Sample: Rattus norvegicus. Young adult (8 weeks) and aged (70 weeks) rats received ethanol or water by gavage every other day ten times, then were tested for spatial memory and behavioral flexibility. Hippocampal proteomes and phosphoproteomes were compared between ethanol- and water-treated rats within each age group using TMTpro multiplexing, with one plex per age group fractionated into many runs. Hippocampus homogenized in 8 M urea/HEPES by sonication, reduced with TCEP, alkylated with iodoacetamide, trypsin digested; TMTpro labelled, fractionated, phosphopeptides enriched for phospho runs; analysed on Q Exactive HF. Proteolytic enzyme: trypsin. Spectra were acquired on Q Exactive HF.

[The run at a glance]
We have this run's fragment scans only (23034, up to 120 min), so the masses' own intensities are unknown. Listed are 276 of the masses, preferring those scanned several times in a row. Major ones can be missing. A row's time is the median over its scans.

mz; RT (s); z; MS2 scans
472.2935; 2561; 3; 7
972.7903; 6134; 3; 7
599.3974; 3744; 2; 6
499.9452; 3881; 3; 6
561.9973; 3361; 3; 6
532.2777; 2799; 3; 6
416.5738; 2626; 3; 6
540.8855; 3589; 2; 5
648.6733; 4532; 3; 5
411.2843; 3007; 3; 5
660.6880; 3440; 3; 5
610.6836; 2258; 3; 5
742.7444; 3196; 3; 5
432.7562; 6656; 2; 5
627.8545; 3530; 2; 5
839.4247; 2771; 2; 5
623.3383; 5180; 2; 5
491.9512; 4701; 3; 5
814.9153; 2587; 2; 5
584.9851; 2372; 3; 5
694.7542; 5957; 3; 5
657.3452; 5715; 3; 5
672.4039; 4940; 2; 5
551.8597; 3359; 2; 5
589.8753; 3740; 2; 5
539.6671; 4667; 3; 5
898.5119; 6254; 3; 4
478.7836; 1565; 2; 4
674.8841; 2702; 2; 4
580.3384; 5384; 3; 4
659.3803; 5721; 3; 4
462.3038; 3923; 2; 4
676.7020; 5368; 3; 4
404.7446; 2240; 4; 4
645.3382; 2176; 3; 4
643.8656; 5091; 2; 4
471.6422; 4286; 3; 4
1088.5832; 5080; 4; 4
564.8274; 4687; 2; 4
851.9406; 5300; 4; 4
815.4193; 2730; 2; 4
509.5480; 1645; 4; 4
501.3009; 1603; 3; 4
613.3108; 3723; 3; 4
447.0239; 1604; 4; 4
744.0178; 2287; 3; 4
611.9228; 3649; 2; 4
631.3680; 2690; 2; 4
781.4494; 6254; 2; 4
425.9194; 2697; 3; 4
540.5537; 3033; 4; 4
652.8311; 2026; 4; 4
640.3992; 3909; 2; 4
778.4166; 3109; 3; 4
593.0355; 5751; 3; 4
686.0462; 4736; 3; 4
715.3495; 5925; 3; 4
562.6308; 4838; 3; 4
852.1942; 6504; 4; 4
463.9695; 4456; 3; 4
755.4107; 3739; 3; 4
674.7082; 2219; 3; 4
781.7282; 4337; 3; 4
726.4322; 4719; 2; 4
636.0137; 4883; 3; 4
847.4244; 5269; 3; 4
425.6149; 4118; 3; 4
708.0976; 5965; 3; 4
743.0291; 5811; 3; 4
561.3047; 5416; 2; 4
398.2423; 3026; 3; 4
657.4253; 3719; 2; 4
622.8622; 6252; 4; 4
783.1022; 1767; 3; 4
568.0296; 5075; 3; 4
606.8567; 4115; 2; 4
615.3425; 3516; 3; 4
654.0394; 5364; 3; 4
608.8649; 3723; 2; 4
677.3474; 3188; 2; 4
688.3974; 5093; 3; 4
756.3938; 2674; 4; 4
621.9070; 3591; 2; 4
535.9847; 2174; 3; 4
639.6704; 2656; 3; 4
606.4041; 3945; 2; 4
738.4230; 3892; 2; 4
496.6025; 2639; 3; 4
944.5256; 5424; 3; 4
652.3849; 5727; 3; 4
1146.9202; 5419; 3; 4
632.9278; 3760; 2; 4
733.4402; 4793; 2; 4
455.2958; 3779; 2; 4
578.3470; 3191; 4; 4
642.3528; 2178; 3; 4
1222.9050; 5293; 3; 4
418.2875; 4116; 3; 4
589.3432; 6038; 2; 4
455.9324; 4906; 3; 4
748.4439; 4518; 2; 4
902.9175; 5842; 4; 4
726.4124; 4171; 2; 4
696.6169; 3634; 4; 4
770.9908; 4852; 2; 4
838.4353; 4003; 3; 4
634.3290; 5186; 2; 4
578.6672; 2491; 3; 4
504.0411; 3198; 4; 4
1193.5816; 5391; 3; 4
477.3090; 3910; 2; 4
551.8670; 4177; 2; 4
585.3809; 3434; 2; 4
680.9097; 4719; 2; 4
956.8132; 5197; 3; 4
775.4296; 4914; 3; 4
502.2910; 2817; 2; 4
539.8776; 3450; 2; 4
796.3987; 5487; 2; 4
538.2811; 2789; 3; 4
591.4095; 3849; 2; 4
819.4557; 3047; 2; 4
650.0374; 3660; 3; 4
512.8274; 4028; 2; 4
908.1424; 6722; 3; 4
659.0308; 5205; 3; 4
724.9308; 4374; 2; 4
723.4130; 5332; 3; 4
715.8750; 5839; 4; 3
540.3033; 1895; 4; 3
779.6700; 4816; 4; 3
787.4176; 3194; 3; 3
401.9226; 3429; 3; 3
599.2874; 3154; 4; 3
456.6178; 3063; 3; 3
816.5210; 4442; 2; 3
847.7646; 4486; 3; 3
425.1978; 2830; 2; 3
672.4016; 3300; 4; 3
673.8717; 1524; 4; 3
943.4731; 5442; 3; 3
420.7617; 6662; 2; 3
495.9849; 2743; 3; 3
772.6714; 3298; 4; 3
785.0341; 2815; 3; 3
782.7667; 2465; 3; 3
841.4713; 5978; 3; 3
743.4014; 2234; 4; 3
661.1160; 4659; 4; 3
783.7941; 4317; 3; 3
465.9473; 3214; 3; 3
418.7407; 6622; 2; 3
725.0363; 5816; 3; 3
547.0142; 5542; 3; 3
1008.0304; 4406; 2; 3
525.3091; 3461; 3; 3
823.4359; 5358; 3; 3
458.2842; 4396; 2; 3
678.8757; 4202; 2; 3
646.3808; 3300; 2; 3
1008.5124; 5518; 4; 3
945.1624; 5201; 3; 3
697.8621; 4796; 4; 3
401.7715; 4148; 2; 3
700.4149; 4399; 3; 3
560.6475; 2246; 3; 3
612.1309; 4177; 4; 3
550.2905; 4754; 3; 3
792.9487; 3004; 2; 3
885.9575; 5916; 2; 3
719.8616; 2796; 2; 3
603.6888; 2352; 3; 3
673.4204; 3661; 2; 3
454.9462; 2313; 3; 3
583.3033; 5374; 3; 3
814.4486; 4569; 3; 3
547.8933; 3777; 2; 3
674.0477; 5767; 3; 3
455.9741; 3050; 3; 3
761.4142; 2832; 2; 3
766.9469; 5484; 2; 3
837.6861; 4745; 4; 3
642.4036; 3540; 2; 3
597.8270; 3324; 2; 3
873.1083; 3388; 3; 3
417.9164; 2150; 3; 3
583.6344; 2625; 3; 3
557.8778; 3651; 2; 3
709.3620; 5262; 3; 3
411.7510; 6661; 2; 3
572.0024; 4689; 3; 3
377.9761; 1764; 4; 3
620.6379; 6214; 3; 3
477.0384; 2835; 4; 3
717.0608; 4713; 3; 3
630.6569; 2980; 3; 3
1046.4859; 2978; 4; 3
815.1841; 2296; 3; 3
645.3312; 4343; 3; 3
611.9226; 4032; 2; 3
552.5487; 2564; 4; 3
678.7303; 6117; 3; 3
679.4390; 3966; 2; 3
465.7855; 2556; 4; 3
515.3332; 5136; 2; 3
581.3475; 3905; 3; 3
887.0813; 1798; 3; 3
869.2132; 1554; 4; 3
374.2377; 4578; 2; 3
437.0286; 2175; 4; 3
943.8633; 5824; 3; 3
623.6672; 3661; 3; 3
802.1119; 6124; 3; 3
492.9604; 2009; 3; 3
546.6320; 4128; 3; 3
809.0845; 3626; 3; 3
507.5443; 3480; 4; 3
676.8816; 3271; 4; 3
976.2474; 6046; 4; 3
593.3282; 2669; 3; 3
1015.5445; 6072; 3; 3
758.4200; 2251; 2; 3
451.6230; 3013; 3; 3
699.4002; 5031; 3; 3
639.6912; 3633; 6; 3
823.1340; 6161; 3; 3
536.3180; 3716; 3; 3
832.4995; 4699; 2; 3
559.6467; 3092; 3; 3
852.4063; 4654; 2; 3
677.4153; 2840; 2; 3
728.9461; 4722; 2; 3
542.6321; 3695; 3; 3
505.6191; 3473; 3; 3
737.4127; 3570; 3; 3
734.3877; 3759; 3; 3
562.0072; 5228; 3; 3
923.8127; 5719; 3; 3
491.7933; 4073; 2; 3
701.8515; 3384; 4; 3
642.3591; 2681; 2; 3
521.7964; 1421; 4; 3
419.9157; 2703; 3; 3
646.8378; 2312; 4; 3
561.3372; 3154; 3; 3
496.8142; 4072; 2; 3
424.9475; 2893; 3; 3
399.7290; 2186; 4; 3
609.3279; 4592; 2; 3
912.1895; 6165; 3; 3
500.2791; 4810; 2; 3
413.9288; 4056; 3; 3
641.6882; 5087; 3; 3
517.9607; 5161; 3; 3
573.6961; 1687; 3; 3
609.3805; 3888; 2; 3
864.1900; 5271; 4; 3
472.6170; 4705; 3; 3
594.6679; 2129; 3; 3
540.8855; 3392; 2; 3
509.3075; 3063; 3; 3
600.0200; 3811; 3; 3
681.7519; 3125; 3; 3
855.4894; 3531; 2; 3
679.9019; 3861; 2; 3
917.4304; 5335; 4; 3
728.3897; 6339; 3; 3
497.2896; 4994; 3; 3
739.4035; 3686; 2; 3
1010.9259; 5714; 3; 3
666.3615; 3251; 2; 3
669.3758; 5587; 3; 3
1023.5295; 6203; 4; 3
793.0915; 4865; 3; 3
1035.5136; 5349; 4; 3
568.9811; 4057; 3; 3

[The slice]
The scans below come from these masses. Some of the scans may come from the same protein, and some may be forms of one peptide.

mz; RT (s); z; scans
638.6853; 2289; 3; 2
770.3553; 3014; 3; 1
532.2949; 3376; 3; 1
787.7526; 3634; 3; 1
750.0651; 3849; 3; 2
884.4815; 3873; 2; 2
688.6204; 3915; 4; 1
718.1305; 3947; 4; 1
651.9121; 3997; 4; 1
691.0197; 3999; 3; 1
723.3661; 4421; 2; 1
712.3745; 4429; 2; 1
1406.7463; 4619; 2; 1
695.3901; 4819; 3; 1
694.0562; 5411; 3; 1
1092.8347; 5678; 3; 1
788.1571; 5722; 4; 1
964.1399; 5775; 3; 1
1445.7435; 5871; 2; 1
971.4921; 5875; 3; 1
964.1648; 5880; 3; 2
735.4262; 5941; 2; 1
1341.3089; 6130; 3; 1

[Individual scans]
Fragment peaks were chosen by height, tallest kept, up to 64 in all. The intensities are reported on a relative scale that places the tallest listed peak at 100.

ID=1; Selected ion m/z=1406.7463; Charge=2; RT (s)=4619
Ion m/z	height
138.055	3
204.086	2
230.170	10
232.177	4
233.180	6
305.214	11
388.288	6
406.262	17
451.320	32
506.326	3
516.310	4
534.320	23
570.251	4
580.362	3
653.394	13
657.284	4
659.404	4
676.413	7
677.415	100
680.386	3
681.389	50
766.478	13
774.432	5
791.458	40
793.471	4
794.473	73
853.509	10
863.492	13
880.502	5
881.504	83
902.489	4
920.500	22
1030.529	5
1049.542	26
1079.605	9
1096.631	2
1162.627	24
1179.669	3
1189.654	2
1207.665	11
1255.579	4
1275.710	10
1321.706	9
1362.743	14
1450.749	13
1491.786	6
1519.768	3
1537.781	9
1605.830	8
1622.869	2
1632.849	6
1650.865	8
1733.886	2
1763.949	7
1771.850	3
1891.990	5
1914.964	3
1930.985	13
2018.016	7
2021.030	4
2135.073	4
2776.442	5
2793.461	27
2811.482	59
Matches:
* [+304.2071]-TQFLSPTQNESLLEENPEK[+304.2071] (secure, 99%)
Assignments: y1 (451.320) | y2 (580.362) | y3 (677.415) | y4 (791.458) | y5 (920.500) | y6 (1049.542) | y7 (1162.627) | y8 (1275.710) | y9 (1362.743) | y10 (1491.786) | y11 (1605.830) | y12 (1733.886) | b1 (406.262) | b2 (534.320) | b3 (681.389) | b4 (794.473) | b5 (881.504) | b7 (1079.605) | b8 (1207.665) | b9 (1321.706) | b10 (1450.749) | b11 (1537.781) | b12 (1650.865) | b13 (1763.949) | y3-H2O (659.404) | y4-NH3 (774.432) | y5-H2O (902.489) | y14-NH3 (1914.964) | b2-H2O (516.310) | b5-H2O (863.492) | b8-H2O (1189.654) | b11-H2O (1519.768) | b12-H2O (1632.849) | a2 (506.326) | a3 (653.394) | a4 (766.478) | a5 (853.509) | a8 (1179.669) | a12 (1622.869) | internal PTQNE (570.251) | internal PTQNES (657.284) | tag ion (305.214)

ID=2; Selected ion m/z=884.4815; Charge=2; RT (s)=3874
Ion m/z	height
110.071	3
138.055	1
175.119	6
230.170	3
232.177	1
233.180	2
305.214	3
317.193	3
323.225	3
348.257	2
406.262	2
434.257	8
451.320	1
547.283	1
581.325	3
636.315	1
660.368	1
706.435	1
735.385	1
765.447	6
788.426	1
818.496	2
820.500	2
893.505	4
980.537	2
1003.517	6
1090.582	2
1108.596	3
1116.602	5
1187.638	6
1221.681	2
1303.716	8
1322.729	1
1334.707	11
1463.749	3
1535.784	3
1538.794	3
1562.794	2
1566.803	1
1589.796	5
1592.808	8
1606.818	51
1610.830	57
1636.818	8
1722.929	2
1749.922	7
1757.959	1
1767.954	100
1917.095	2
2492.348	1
Matches:
* [+304.2071]-EFAIQSQITEAAR (secure, 99%)
Assignments: y1 (175.119) | y3 (317.193) | y5 (547.283) | y6 (660.368) | y7 (788.426) | y9 (1003.517) | y10 (1116.602) | y11 (1187.638) | y12 (1334.707) | b1 (434.257) | b2 (581.325) | b4 (765.447) | b5 (893.505) | b6 (980.537) | b7 (1108.596) | b8 (1221.681) | b9 (1322.729) | b7-H2O (1090.582) | a1 (406.262) | p (1767.954) | tag ion (305.214)

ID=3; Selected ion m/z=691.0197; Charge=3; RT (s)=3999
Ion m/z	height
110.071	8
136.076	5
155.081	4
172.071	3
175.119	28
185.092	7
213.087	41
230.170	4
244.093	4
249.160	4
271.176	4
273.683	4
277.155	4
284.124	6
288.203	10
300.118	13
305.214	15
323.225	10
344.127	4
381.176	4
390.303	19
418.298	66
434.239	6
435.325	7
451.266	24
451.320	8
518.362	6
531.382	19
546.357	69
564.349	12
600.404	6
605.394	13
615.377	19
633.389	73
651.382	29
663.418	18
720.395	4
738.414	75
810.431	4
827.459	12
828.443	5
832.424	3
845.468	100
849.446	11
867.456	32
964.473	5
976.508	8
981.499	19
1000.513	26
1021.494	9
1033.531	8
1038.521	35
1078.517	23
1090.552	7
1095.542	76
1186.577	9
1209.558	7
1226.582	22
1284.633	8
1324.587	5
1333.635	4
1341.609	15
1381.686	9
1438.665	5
Matches:
* [+304.2071]-LQSPDMGGNESSIYLR (secure, 99%)
Assignments: y1 (175.119) | y2 (288.203) | y3 (451.266) | y4 (564.349) | y5 (651.382) | y6 (738.414) | y7 (867.456) | y8 (981.499) | y9 (1038.521) | y10 (1095.542) | y11 (1226.582) | y12 (1341.609) | y13 (1438.665) | b1 (418.298) | b2 (546.357) | b3 (633.389) | b5 (845.468) | b6 (976.508) | b7 (1033.531) | b8 (1090.552) | b10 (1333.635) | y2-NH3 (271.176) | y7-H2O (849.446) | y8-NH3 (964.473) | y9-NH3 (1021.494) | y10-NH3 (1078.517) | y11-NH3 (1209.558) | y12-NH3 (1324.587) | b3-H2O (615.377) | b5-H2O (827.459) | b5-NH3 (828.443) | b9-H2O (1186.577) | a1 (390.303) | a2 (518.362) | a3 (605.394) | internal GN (172.071) | internal SP (185.092) | internal PD (213.087) | internal NE (244.093) | internal IY-CO (249.160) | internal IY (277.155) | internal SPD (300.118) | internal PDM (344.127) | imm(Y) (136.076) | tag ion (305.214)

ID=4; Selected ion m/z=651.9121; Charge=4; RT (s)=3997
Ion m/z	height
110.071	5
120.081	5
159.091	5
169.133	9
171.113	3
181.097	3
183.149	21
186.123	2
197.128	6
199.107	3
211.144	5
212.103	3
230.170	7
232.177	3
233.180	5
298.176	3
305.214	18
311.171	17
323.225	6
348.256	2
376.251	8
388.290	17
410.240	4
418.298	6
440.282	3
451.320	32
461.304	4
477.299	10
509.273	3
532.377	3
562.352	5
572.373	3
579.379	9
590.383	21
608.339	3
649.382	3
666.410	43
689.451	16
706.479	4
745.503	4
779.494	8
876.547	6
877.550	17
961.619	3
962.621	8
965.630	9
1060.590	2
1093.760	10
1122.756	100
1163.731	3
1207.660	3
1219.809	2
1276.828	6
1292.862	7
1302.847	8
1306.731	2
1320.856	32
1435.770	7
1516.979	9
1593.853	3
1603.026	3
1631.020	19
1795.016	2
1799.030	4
Matches:
* [+304.2071]-ATLVK[+304.2071]PTPVNVPISQK[+304.2071] (secure, 99%)
Assignments: y1 (451.320) | y2 (579.379) | y3 (666.410) | y4 (779.494) | y5 (876.547) | b1 (376.251) | b2 (477.299) | b3 (590.383) | b4 (689.451) | y2-NH3 (562.352) | y3-NH3 (649.382) | b3-H2O (572.373) | a1 (348.256) | internal TPV (298.176) | internal PVN (311.171) | internal PVNV (410.240) | internal PTPVN (509.273) | internal PTPVNV (608.339) | tag ion (305.214)

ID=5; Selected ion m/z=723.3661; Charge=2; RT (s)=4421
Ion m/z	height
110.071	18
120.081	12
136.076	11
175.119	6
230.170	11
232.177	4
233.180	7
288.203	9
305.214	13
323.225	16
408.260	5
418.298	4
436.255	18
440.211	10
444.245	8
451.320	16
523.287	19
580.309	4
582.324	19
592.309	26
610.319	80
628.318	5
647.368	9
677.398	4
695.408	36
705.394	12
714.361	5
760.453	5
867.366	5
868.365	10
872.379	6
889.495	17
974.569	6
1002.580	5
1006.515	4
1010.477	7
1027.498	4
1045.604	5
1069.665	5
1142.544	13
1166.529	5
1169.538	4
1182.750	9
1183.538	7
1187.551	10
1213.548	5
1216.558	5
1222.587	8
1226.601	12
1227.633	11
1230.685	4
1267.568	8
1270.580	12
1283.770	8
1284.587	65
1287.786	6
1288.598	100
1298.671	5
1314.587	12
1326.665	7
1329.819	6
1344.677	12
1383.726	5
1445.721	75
Matches: no confident match

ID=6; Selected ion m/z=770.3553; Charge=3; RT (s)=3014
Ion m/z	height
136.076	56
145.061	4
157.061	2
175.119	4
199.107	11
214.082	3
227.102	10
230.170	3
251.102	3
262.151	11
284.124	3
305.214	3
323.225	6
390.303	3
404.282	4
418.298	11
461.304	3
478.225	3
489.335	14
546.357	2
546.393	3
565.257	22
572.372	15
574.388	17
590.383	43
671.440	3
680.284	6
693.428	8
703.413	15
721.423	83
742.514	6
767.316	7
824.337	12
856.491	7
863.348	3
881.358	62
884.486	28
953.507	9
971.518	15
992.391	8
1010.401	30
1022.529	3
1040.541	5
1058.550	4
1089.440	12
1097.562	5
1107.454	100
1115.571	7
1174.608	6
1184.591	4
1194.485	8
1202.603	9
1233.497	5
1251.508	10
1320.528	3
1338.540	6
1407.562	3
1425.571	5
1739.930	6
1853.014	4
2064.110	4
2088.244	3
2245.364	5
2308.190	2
Matches:
* [+304.2071]-LATMYSSGSPEGGSDSSESR (secure, 99%)
Assignments: y1 (175.119) | y2 (262.151) | y4 (478.225) | y5 (565.257) | y6 (680.284) | y7 (767.316) | y8 (824.337) | y9 (881.358) | y10 (1010.401) | y11 (1107.454) | y12 (1194.485) | y13 (1251.508) | y14 (1338.540) | y15 (1425.571) | b1 (418.298) | b2 (489.335) | b3 (590.383) | b4 (721.423) | b5 (884.486) | b6 (971.518) | b7 (1058.550) | b8 (1115.571) | b9 (1202.603) | y9-H2O (863.348) | y10-H2O (992.391) | y11-H2O (1089.440) | y13-H2O (1233.497) | y14-H2O (1320.528) | y15-H2O (1407.562) | b3-H2O (572.372) | b4-H2O (703.413) | b6-H2O (953.507) | b7-H2O (1040.541) | b8-H2O (1097.562) | b9-H2O (1184.591) | a1 (390.303) | a4 (693.428) | a5 (856.491) | a9 (1174.608) | internal SG (145.061) | internal PE-CO (199.107) | internal PE (227.102) | internal YS (251.102) | internal PEG (284.124) | imm(Y) (136.076) | tag ion (305.214)

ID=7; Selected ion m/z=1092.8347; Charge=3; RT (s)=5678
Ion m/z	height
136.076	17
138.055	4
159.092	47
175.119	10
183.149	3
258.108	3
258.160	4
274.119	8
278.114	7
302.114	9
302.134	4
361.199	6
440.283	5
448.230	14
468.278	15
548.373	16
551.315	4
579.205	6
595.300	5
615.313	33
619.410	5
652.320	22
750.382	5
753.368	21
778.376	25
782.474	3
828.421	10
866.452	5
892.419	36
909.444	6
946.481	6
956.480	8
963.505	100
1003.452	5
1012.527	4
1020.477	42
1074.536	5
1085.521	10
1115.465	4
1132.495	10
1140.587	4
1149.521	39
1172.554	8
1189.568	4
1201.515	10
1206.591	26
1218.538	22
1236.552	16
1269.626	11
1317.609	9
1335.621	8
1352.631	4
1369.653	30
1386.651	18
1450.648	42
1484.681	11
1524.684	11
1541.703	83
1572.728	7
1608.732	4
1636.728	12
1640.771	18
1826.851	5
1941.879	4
Matches:
* [+304.2071]-YM[+15.9949]YNQESVDWVGDYNEPLTGFSWR (secure, 99%)
Assignments: y1 (175.119) | y2 (361.199) | y3 (448.230) | y4 (595.300) | y5 (652.320) | y6 (753.368) | y7 (866.452) | y8 (963.505) | y10 (1206.591) | y11 (1369.653) | y12 (1484.681) | y13 (1541.703) | y14 (1640.771) | y15 (1826.851) | y16 (1941.879) | b1 (468.278) | b2 (615.313) | b3 (778.376) | b4 (892.419) | b5 (1020.477) | b6 (1149.521) | b7 (1236.552) | b8 (1335.621) | b9 (1450.648) | b10 (1636.728) | y8-NH3 (946.481) | y9-H2O (1074.536) | y10-NH3 (1189.568) | y11-NH3 (1352.631) | y13-NH3 (1524.684) | b2-CH4SO (551.315) | b4-CH4SO (828.421) | b5-CH4SO (956.480) | b5-NH3 (1003.452) | b6-CH4SO (1085.521) | b6-NH3 (1132.495) | b7-CH4SO (1172.554) | b7-H2O (1218.538) | b8-H2O (1317.609) | b9-CH4SO (1386.651) | b10-CH4SO (1572.728) | a1 (440.283) | a3 (750.382) | a10 (1608.732) | internal QE (258.108) | internal SW (274.119) | internal YN (278.114) | internal DW (302.114) | internal SVD (302.134) | imm(Y) (136.076) | imm(W) (159.092)

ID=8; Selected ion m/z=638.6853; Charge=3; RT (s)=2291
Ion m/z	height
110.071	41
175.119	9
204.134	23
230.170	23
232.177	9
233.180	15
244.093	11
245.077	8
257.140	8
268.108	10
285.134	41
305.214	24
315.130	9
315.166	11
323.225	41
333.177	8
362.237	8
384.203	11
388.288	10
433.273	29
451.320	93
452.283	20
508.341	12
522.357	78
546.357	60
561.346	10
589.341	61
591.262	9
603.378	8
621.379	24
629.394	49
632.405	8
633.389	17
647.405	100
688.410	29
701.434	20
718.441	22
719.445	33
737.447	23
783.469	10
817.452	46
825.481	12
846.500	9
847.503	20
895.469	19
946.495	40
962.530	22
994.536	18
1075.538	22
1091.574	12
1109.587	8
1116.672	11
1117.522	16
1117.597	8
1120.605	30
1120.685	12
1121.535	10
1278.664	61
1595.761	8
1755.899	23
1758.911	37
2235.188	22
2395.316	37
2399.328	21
Matches:
* [+304.2071]-GALTAQDESSQAK[+304.2071] (secure, 99%)
Assignments: y1 (451.320) | y2 (522.357) | y4 (737.447) | b1 (362.237) | b2 (433.273) | b3 (546.357) | b4 (647.405) | b5 (718.441) | b6 (846.500) | y3-H2O (632.405) | y3-NH3 (633.389) | b4-H2O (629.394) | internal AQD (315.130) | tag ion (305.214)

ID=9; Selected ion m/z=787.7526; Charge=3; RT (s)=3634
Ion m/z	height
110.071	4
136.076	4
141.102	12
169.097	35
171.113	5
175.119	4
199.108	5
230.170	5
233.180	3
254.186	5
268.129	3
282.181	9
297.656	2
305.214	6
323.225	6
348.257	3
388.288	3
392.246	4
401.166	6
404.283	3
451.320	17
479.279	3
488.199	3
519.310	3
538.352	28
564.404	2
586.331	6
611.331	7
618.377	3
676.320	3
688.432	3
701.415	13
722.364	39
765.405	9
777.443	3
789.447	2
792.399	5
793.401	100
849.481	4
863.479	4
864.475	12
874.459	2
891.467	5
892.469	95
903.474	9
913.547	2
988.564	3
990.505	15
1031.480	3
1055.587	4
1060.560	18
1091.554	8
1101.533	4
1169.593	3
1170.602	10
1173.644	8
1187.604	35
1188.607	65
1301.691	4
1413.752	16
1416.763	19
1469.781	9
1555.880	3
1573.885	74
Matches:
* [+304.2071]-SSDQAVPAIPTSN[+0.9840]SYSK[+304.2071] (probable, 95%)
Assignments: y1 (451.320) | y2 (538.352) | y3 (701.415) | y5 (903.474) | y6 (990.505) | y7 (1091.554) | y8 (1188.607) | y9 (1301.691) | y11 (1469.781) | b1 (392.246) | b2 (479.279) | b4 (722.364) | b5 (793.401) | b6 (892.469) | b8 (1060.560) | b9 (1173.644) | y8-H2O (1170.602) | b6-H2O (874.459) | a5 (765.405) | a6 (864.475) | internal PA-CO (141.102) | internal PA (169.097) | internal AV (171.113) | internal PT (199.108) | internal PAI (282.181) | internal PTSN[+0.9840] (401.166) | internal PTSN[+0.9840]S (488.199) | imm(Y) (136.076) | tag ion (305.214)

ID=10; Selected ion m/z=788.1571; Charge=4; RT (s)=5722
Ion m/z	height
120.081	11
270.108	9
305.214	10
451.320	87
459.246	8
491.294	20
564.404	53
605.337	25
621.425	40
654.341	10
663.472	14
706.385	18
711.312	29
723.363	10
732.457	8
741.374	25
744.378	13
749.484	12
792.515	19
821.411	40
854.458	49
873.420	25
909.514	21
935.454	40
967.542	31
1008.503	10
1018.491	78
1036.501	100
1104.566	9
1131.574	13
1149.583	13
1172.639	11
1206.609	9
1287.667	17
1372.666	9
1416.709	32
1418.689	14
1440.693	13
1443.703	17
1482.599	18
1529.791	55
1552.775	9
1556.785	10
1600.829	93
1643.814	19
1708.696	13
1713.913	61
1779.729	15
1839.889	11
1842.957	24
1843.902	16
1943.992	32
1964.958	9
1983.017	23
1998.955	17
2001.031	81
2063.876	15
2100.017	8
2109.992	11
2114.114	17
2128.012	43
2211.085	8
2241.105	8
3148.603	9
Matches:
* [+304.2071]-SFDSLISSNC[+57.0215]TEELENAGVEVLK[+304.2071] (probable, 90%)
Assignments: y1 (451.320) | y2 (564.404) | y3 (663.472) | y4 (792.515) | b3 (654.341) | b4 (741.374) | b5 (854.458) | b6 (967.542) | b4-H2O (723.363) | imm(F) (120.081) | tag ion (305.214)

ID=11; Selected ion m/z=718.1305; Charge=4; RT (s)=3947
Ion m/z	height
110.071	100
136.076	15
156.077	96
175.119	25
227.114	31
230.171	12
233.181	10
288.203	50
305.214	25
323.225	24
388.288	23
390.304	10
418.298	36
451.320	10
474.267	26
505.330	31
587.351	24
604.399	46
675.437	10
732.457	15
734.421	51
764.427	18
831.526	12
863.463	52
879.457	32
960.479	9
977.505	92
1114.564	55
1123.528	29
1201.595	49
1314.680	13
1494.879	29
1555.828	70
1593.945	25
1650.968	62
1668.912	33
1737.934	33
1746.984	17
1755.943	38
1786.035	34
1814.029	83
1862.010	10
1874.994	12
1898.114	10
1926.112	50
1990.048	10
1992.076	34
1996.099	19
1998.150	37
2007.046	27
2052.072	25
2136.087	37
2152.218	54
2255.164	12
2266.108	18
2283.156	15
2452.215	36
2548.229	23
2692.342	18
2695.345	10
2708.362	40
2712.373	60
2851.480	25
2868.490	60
Matches:
* [+304.2071]-ISVC[+57.0215]DEDK[+304.2071]LSHNEFIGEIR (secure, 99%)
Assignments: y1 (175.119) | y2 (288.203) | y4 (474.267) | y5 (587.351) | y6 (734.421) | y7 (863.463) | y8 (977.505) | y9 (1114.564) | y10 (1201.595) | y11 (1314.680) | y12 (1746.984) | y13 (1862.010) | y16 (2266.108) | y18 (2452.215) | b1 (418.298) | b2 (505.330) | b3 (604.399) | b4 (764.427) | b5 (879.457) | b7 (1123.528) | b8 (1555.828) | b9 (1668.912) | b10 (1755.943) | b12 (2007.046) | b13 (2136.087) | b14 (2283.156) | y8-NH3 (960.479) | b10-H2O (1737.934) | b11-H2O (1874.994) | a1 (390.304) | a14 (2255.164) | imm(H) (110.071) | tag ion (305.214)

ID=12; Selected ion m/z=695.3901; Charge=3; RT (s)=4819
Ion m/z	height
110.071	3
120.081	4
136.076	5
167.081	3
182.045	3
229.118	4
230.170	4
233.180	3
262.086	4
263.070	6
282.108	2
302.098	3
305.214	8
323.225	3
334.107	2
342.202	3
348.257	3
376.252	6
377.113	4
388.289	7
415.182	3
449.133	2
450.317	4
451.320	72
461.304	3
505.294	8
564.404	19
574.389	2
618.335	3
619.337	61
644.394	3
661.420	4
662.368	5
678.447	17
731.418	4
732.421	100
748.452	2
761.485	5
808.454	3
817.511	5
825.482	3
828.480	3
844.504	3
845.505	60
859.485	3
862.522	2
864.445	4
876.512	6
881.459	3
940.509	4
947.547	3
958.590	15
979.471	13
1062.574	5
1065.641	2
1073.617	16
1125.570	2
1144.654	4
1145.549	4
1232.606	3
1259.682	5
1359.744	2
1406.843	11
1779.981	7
Matches:
* [+304.2071]-AENLLLDADM[+15.9949]NIK[+304.2071] (secure, 99%)
Assignments: y1 (451.320) | y2 (564.404) | y3 (678.447) | y4 (825.482) | y5 (940.509) | b1 (376.252) | b2 (505.294) | b3 (619.337) | b4 (732.421) | b5 (845.505) | b6 (958.590) | b7 (1073.617) | b8 (1144.654) | b9 (1259.682) | y3-NH3 (661.420) | y4-CH4SO (761.485) | y4-NH3 (808.454) | y5-CH4SO (876.512) | y6-CH4SO (947.547) | y7-CH4SO (1062.574) | b5-NH3 (828.480) | a1 (348.257) | a5 (817.511) | internal LD (229.118) | internal M[+15.9949]N (262.086) | internal DM[+15.9949] (263.070) | internal DAD (302.098) | internal ADM[+15.9949] (334.107) | internal LLD (342.202) | internal DM[+15.9949]N (377.113) | internal LDAD (415.182) | internal DADM[+15.9949] (449.133) | tag ion (305.214)

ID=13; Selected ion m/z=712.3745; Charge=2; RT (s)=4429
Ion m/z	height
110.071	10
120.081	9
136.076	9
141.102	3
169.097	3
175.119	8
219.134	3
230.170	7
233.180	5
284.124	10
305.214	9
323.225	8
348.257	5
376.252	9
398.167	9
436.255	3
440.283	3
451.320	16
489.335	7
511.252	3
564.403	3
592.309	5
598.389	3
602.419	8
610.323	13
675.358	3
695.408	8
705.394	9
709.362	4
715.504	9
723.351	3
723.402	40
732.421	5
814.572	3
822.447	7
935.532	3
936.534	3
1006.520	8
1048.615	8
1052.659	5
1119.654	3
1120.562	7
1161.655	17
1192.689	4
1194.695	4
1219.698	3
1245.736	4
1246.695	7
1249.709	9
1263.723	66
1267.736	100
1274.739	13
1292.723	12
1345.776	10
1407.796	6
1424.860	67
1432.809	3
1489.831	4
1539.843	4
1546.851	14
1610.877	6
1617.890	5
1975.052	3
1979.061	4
Matches:
* [+304.2071]-MSSLPADNLAT (probable, 90%)
Assignments: b1 (436.255) | b3 (610.323) | b4 (723.402) | b7 (1006.520) | b8 (1120.562) | b3-H2O (592.309) | b4-H2O (705.394) | a4 (695.408) | tag ion (305.214)
Probably mixed in: [+304.2071]-ALILVGGYGTR, 2+, precursor 712.43. Ions: y1 (175.119) | b2 (489.335) | b3 (602.419) | y7 (709.362) | b4 (715.504) | b5 (814.572) | y8 (822.447) | y9 (935.532) | y10 (1048.615)

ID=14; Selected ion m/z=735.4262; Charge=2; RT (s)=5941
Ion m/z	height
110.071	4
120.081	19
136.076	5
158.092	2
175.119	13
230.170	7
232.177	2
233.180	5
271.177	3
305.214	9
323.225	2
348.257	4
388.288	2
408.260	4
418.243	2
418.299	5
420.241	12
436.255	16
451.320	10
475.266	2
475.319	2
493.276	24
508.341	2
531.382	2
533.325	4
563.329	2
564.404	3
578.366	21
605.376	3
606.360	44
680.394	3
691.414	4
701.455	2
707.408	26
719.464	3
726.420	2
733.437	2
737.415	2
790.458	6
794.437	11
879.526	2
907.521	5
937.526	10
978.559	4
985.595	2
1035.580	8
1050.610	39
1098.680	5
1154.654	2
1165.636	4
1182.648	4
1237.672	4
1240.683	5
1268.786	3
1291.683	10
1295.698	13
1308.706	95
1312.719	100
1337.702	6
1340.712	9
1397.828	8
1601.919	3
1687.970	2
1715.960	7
Matches:
* [+304.2071]-DIFGGLAGFLR (secure, 99%)
Assignments: y1 (175.119) | y5 (563.329) | y7 (733.437) | y8 (790.458) | y9 (937.526) | y10 (1050.610) | b1 (420.241) | b2 (533.325) | b3 (680.394) | b4 (737.415) | b5 (794.437) | b6 (907.521) | b7 (978.559) | b8 (1035.580) | b9 (1182.648) | y1-NH3 (158.092) | y2-NH3 (271.177) | y3-NH3 (418.243) | y4-NH3 (475.266) | a6 (879.526) | a9 (1154.654) | p-H2O^2 (726.420) | imm(F) (120.081) | tag ion (305.214)

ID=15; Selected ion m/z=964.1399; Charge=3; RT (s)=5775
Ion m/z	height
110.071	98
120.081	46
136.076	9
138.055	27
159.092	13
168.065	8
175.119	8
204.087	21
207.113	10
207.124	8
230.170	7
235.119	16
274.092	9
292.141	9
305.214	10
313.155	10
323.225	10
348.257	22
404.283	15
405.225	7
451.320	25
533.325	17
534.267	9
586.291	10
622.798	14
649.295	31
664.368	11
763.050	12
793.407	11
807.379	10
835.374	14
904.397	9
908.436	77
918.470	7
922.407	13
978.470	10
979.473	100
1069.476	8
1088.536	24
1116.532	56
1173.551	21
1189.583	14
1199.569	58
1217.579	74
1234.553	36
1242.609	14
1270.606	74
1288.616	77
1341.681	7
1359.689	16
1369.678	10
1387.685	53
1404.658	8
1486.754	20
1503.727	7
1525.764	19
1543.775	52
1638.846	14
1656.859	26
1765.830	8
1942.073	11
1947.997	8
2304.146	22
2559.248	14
Matches:
* [+304.2071]-VEMEDAHTAVVGIPHGLEDWSFF (secure, 99%)
Assignments: y2 (313.155) | y10 (1234.553) | y12 (1404.658) | y13 (1503.727) | b1 (404.283) | b2 (533.325) | b3 (664.368) | b4 (793.407) | b5 (908.436) | b6 (979.473) | b7 (1116.532) | b8 (1217.579) | b9 (1288.616) | b10 (1387.685) | b11 (1486.754) | b12 (1543.775) | b13 (1656.859) | b16 (1947.997) | b8-H2O (1199.569) | b9-H2O (1270.606) | b10-H2O (1369.678) | b12-H2O (1525.764) | b13-H2O (1638.846) | a7 (1088.536) | a8 (1189.583) | a10 (1359.689) | internal PH-CO (207.124) | internal PH (235.119) | internal PHG (292.141) | internal GIPH (405.225) | internal PHGLE (534.267) | internal PHGLED (649.295) | imm(H) (110.071) | imm(F) (120.081) | imm(W) (159.092) | tag ion (305.214)

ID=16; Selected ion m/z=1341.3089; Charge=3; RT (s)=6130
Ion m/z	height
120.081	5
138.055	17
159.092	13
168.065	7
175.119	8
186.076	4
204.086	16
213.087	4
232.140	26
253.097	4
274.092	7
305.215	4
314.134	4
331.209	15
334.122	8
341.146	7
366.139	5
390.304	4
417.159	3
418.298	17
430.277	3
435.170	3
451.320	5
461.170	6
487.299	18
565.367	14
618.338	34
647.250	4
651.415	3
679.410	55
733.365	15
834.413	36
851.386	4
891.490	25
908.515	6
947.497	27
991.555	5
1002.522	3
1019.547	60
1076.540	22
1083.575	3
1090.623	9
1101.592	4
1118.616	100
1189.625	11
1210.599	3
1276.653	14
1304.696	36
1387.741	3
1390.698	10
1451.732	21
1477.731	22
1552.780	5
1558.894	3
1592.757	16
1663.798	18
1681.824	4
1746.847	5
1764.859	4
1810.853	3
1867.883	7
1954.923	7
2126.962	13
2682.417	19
Matches:
* [+304.2071]-IFNPDQVWM[+15.9949]TETIGDSGFADSNSLEITDMGVVGR (secure, 99%)
Assignments: y1 (175.119) | y2 (232.140) | y3 (331.209) | y4 (430.277) | y5 (487.299) | y6 (618.338) | y7 (733.365) | y8 (834.413) | y9 (947.497) | y10 (1076.540) | y11 (1189.625) | y12 (1276.653) | y13 (1390.698) | y14 (1477.731) | y15 (1592.757) | y16 (1663.798) | y17 (1810.853) | y18 (1867.883) | y19 (1954.923) | y21 (2126.962) | b1 (418.298) | b2 (565.367) | b3 (679.410) | b5 (891.490) | b6 (1019.547) | b7 (1118.616) | b8 (1304.696) | b9 (1451.732) | b10 (1552.780) | b11 (1681.824) | b6-NH3 (1002.522) | b7-NH3 (1101.592) | b9-CH4SO (1387.741) | b12-H2O (1764.859) | a1 (390.304) | a3 (651.415) | a6 (991.555) | a7 (1090.623) | internal PD (213.087) | internal WM[+15.9949] (334.122) | internal PDQ (341.146) | internal WM[+15.9949]T-H2O (417.159) | internal WM[+15.9949]T (435.170) | imm(F) (120.081) | imm(W) (159.092) | tag ion (305.215)

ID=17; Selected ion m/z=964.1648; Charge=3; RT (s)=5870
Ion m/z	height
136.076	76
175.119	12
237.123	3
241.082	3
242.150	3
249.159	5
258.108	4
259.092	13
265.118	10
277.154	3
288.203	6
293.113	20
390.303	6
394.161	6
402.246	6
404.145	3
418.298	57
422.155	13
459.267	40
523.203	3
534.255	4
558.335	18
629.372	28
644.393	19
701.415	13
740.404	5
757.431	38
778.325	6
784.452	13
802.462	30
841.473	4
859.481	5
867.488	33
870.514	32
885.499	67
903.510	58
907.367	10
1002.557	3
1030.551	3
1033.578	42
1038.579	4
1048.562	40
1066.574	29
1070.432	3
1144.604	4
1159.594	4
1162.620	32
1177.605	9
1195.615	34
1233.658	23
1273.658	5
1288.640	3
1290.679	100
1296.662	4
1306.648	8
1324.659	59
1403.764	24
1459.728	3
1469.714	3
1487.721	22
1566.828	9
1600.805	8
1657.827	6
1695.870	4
Matches:
* [+304.2071]-LPEGTTYEEYLGAEYLQAVGNIR (secure, 99%)
Assignments: y1 (175.119) | y2 (288.203) | y3 (402.246) | y4 (459.267) | y5 (558.335) | y6 (629.372) | y7 (757.431) | y8 (870.514) | y9 (1033.578) | y10 (1162.620) | y11 (1233.658) | y12 (1290.679) | y13 (1403.764) | y14 (1566.828) | y15 (1695.870) | b1 (418.298) | b3 (644.393) | b4 (701.415) | b5 (802.462) | b6 (903.510) | b7 (1066.574) | b8 (1195.615) | b9 (1324.659) | b10 (1487.721) | b11 (1600.805) | b12 (1657.827) | y7-NH3 (740.404) | y10-H2O (1144.604) | y12-NH3 (1273.658) | b5-H2O (784.452) | b6-H2O (885.499) | b7-H2O (1048.562) | b8-H2O (1177.605) | b9-H2O (1306.648) | b10-H2O (1469.714) | a1 (390.303) | a7 (1038.579) | a9 (1296.662) | a10 (1459.728) | internal TY-CO (237.123) | internal EE-H2O (241.082) | internal LQ (242.150) | internal YL-CO (249.159) | internal GAE (258.108) | internal EE (259.092) | internal TY (265.118) | internal YL (277.154) | internal YE (293.113) | internal TYE (394.161) | internal YEE-H2O (404.145) | internal YEE (422.155) | internal TYEE (523.203) | internal EYLQ (534.255) | imm(Y) (136.076)

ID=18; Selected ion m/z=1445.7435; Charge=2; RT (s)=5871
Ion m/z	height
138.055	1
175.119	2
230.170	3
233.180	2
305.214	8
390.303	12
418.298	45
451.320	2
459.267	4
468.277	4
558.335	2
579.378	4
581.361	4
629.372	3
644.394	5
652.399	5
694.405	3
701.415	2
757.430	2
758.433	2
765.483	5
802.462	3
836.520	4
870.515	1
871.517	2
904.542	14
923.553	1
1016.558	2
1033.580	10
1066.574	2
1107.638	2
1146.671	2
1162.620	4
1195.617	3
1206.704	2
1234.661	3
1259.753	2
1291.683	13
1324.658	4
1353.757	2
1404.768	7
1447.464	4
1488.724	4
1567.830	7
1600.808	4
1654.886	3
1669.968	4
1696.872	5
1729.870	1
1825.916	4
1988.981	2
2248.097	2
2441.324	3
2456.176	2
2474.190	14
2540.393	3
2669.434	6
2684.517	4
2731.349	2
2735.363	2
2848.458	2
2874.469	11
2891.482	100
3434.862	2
The same neutral mass as scan 17, in a different charge state and at about the same time. Recurring here: scan 17's y1, y4, y5, y6, y7, y8, y9 and y10.
Matches:
* [+304.2071]-LPEGTTYEEYLGAEYLQAVGNIR (secure, 99%)
Assignments: y1 (175.119) | y4 (459.267) | y5 (558.335) | y6 (629.372) | y7 (757.430) | y8 (870.515) | y9 (1033.580) | y10 (1162.620) | b1 (418.298) | b3 (644.394) | b4 (701.415) | b5 (802.462) | b7 (1066.574) | b8 (1195.617) | b9 (1324.658) | b11 (1600.808) | y9-NH3 (1016.558) | y22-NH3 (2456.176) | a1 (390.303) | tag ion (305.214)

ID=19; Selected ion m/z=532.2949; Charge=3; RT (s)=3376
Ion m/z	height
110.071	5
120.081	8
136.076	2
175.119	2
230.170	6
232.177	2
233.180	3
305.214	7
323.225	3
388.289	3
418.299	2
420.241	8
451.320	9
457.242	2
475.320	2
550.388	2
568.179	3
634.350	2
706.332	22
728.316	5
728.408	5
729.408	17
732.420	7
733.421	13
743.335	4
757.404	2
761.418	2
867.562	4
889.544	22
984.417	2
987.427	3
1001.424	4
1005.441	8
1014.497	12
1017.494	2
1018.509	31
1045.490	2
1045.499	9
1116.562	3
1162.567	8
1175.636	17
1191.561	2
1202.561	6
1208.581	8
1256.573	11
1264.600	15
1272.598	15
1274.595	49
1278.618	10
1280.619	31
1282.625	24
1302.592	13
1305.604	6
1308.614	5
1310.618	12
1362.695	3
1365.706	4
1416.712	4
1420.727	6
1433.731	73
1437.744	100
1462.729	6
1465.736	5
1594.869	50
Matches: no confident match

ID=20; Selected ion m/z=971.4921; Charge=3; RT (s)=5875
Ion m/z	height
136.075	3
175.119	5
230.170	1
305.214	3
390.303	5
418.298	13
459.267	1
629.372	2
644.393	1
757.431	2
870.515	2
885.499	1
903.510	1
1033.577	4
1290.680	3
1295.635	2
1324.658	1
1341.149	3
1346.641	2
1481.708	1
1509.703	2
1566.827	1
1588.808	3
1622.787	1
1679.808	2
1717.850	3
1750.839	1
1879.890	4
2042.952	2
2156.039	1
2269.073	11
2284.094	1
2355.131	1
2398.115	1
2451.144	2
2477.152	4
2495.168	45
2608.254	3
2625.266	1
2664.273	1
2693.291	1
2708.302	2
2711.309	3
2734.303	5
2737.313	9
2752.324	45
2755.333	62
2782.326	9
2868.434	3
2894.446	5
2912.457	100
Against scan 17, this peptide measures about 21.98 Da heavier. The peaks in common include scan 17's y1, y4, y6, y7, y8, y9, y12 and y14. Shifted by that mass: that scan's b9 to 1346.641, b10 to 1509.703, b11 to 1622.787, b12 to 1679.808, y15 to 1717.850.
Matches:
* [+304.2071]-LPEGTTYEEYLGAEYLQAVGNIR plus a sodium ion in place of a proton (+21.982 Da), site not determined (probable, 90%)
Assignments: y1 (175.119) | y4 (459.267) | y6 (629.372) | y7 (757.431) | y8 (870.515) | y9 (1033.577) | y12 (1290.680) | y14 (1566.827) | y15 (1717.850) | y20 (2269.073) | y21 (2398.115) | y22 (2495.168) | b1 (418.298) | b3 (644.393) | b6 (903.510) | b9 (1346.641) | b10 (1509.703) | b11 (1622.787) | b12 (1679.808) | b13 (1750.839) | b14 (1879.890) | b15 (2042.952) | b16 (2156.039) | b17 (2284.094) | b18 (2355.131) | b21 (2625.266) | y22-H2O (2477.152) | b6-H2O (885.499) | b21-NH3 (2608.254) | a1 (390.303) | a10 (1481.708) | p (2912.457) | imm(Y) (136.075) | tag ion (305.214)

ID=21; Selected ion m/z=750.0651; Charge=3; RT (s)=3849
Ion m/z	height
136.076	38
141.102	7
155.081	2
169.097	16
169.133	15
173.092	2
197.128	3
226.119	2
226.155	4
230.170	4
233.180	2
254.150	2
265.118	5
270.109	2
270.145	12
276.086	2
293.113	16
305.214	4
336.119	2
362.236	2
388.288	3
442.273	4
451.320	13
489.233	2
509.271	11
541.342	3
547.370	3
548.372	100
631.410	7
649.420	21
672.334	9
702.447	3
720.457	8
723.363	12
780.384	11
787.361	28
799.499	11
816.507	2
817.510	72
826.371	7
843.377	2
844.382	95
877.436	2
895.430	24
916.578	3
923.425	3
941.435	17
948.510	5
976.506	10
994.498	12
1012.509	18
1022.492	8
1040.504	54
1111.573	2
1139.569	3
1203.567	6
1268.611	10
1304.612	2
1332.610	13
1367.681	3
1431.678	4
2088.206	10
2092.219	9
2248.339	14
Matches:
* [+304.2071]-GM[+15.9949]YDGPVYEVPATPK[+304.2071] (secure, 99%)
Assignments: y1 (451.320) | y2 (548.372) | y3 (649.420) | y4 (720.457) | y5 (817.510) | y6 (916.578) | b1 (362.236) | b2 (509.271) | b3 (672.334) | b4 (787.361) | b5 (844.382) | b6 (941.435) | b7 (1040.504) | b8 (1203.567) | b9 (1332.610) | b10 (1431.678) | y3-H2O (631.410) | y4-H2O (702.447) | y5-H2O (799.499) | b4-CH4SO (723.363) | b5-CH4SO (780.384) | b5-H2O (826.371) | b6-CH4SO (877.436) | b6-H2O (923.425) | b7-CH4SO (976.506) | b7-H2O (1022.492) | b8-CH4SO (1139.569) | b9-CH4SO (1268.611) | b10-CH4SO (1367.681) | a7 (1012.509) | a9 (1304.612) | internal PA-CO (141.102) | internal GP (155.081) | internal PA (169.097) | internal PV-CO (169.133) | internal AT (173.092) | internal PV (197.128) | internal GPV (254.150) | internal YE-CO (265.118) | internal DGP (270.109) | internal PAT (270.145) | internal YE (293.113) | internal YDG (336.119) | internal PVYE (489.233) | imm(Y) (136.076) | tag ion (305.214)

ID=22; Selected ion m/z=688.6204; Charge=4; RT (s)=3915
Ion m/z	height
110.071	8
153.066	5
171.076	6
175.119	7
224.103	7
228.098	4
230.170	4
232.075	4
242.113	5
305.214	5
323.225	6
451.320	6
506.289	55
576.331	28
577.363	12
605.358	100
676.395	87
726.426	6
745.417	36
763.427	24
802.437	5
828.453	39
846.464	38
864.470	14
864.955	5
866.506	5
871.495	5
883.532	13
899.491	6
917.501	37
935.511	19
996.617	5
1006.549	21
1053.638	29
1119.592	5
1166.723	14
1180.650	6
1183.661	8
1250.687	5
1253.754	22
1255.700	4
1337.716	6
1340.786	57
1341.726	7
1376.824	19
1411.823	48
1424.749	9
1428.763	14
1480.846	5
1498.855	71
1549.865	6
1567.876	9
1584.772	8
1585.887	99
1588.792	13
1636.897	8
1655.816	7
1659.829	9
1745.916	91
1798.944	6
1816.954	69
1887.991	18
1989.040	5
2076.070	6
Matches: no confident match

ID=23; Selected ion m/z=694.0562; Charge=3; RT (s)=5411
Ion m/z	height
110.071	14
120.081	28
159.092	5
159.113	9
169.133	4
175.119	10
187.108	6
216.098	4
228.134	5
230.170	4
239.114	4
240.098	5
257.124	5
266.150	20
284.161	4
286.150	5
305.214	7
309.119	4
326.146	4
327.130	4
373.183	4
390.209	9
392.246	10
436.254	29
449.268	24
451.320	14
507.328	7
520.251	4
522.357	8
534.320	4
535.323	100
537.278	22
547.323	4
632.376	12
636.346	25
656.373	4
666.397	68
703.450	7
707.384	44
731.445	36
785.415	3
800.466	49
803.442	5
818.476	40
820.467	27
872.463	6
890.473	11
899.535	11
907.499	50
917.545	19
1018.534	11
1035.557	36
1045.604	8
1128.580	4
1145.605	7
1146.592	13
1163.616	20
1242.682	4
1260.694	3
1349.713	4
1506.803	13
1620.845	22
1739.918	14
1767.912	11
Matches:
* [+304.2071]-MVPVSVQQSLAVFSQR (secure, 99%)
Assignments: y1 (175.119) | y3 (390.209) | y4 (537.278) | y5 (636.346) | y6 (707.384) | y7 (820.467) | y8 (907.499) | y9 (1035.557) | y10 (1163.616) | y12 (1349.713) | b1 (436.254) | b2 (535.323) | b3 (632.376) | b4 (731.445) | b5 (818.476) | b6 (917.545) | b7 (1045.604) | b9 (1260.694) | y2-NH3 (286.150) | y3-NH3 (373.183) | y4-NH3 (520.251) | y7-NH3 (803.442) | y8-NH3 (890.473) | y9-NH3 (1018.534) | y10-H2O (1145.605) | y10-NH3 (1146.592) | b5-H2O (800.466) | b6-H2O (899.535) | b9-H2O (1242.682) | a2 (507.328) | a4 (703.450) | internal VS-CO (159.113) | internal VS (187.108) | internal QS (216.098) | internal VQ (228.134) | internal QQ (257.124) | internal PVS-H2O (266.150) | internal PVS (284.161) | imm(F) (120.081) | tag ion (305.214)

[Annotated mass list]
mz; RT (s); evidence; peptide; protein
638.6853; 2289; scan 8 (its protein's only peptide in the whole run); [+304.2071]-GALTAQDESSQAK[+304.2071]; Akap8l (rests on one peptide)
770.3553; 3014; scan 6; [+304.2071]-LATMYSSGSPEGGSDSSESR; Hectd1
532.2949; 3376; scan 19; no label; -
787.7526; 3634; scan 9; [+304.2071]-SSDQAVPAIPTSN[+0.9840]SYSK[+304.2071]; Mark2
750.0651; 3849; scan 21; [+304.2071]-GM[+15.9949]YDGPVYEVPATPK[+304.2071]; Crmp1
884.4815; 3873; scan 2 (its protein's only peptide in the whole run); [+304.2071]-EFAIQSQITEAAR; Frmd4a (rests on one peptide)
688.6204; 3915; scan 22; no label; -
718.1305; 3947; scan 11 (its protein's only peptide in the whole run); [+304.2071]-ISVC[+57.0215]DEDK[+304.2071]LSHNEFIGEIR; Doc2a (rests on one peptide)
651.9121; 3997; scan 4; [+304.2071]-ATLVK[+304.2071]PTPVNVPISQK[+304.2071]; Pdcd6ip
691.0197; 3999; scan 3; [+304.2071]-LQSPDMGGNESSIYLR; Adcyap1r1 (or a close relative)
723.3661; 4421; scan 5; no label; -
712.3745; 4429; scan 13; [+304.2071]-MSSLPADNLAT; Adcyap1r1 (or a close relative)
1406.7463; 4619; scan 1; [+304.2071]-TQFLSPTQNESLLEENPEK[+304.2071]; Ap3b2
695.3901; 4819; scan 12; [+304.2071]-AENLLLDADM[+15.9949]NIK[+304.2071]; Mark2 (or a close relative)
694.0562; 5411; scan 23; [+304.2071]-MVPVSVQQSLAVFSQR; Pdcd6ip
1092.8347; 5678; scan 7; [+304.2071]-YM[+15.9949]YNQESVDWVGDYNEPLTGFSWR; Atl1
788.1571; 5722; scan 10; [+304.2071]-SFDSLISSNC[+57.0215]TEELENAGVEVLK[+304.2071]; Gsr
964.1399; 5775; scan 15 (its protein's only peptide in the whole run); [+304.2071]-VEMEDAHTAVVGIPHGLEDWSFF; Ppm1b (rests on one peptide)
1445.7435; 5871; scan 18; [+304.2071]-LPEGTTYEEYLGAEYLQAVGNIR; Tf
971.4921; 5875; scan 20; [+304.2071]-LPEGTTYEEYLGAEYLQAVGNIR and a sodium ion in place of a proton (+21.982 Da), position not fixed by the fragments; Tf
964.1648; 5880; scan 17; [+304.2071]-LPEGTTYEEYLGAEYLQAVGNIR; Tf
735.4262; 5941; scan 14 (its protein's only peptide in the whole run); [+304.2071]-DIFGGLAGFLR; Slc7a8 (rests on one peptide)
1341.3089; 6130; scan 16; [+304.2071]-IFNPDQVWM[+15.9949]TETIGDSGFADSNSLEITDMGVVGR; Adcyap1r1 (or a close relative)

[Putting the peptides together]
- Scans 3, 13 and 16: 3 peptides of Isoform PACAP-R of Pituitary adenylate cyclase-activating polypeptide type I receptor (Adcyap1r1, P32215-5). These scans cover residues 82-115, 334-349 and 457-467 of its 467 residues. Each could also come from a close relative.
- Scans 4 and 23: 2 peptides of Programmed cell death 6-interacting protein (Pdcd6ip, Q9QZA2). These scans cover residues 340-355 and 363-378 of its 873 residues.
- Scans 9 and 12: 2 peptides of Serine/threonine-protein kinase MARK2 (Mark2, O08679). These scans cover residues 178-190 and 408-424 of its 722 residues. 1 of the peptides could also come from a close relative.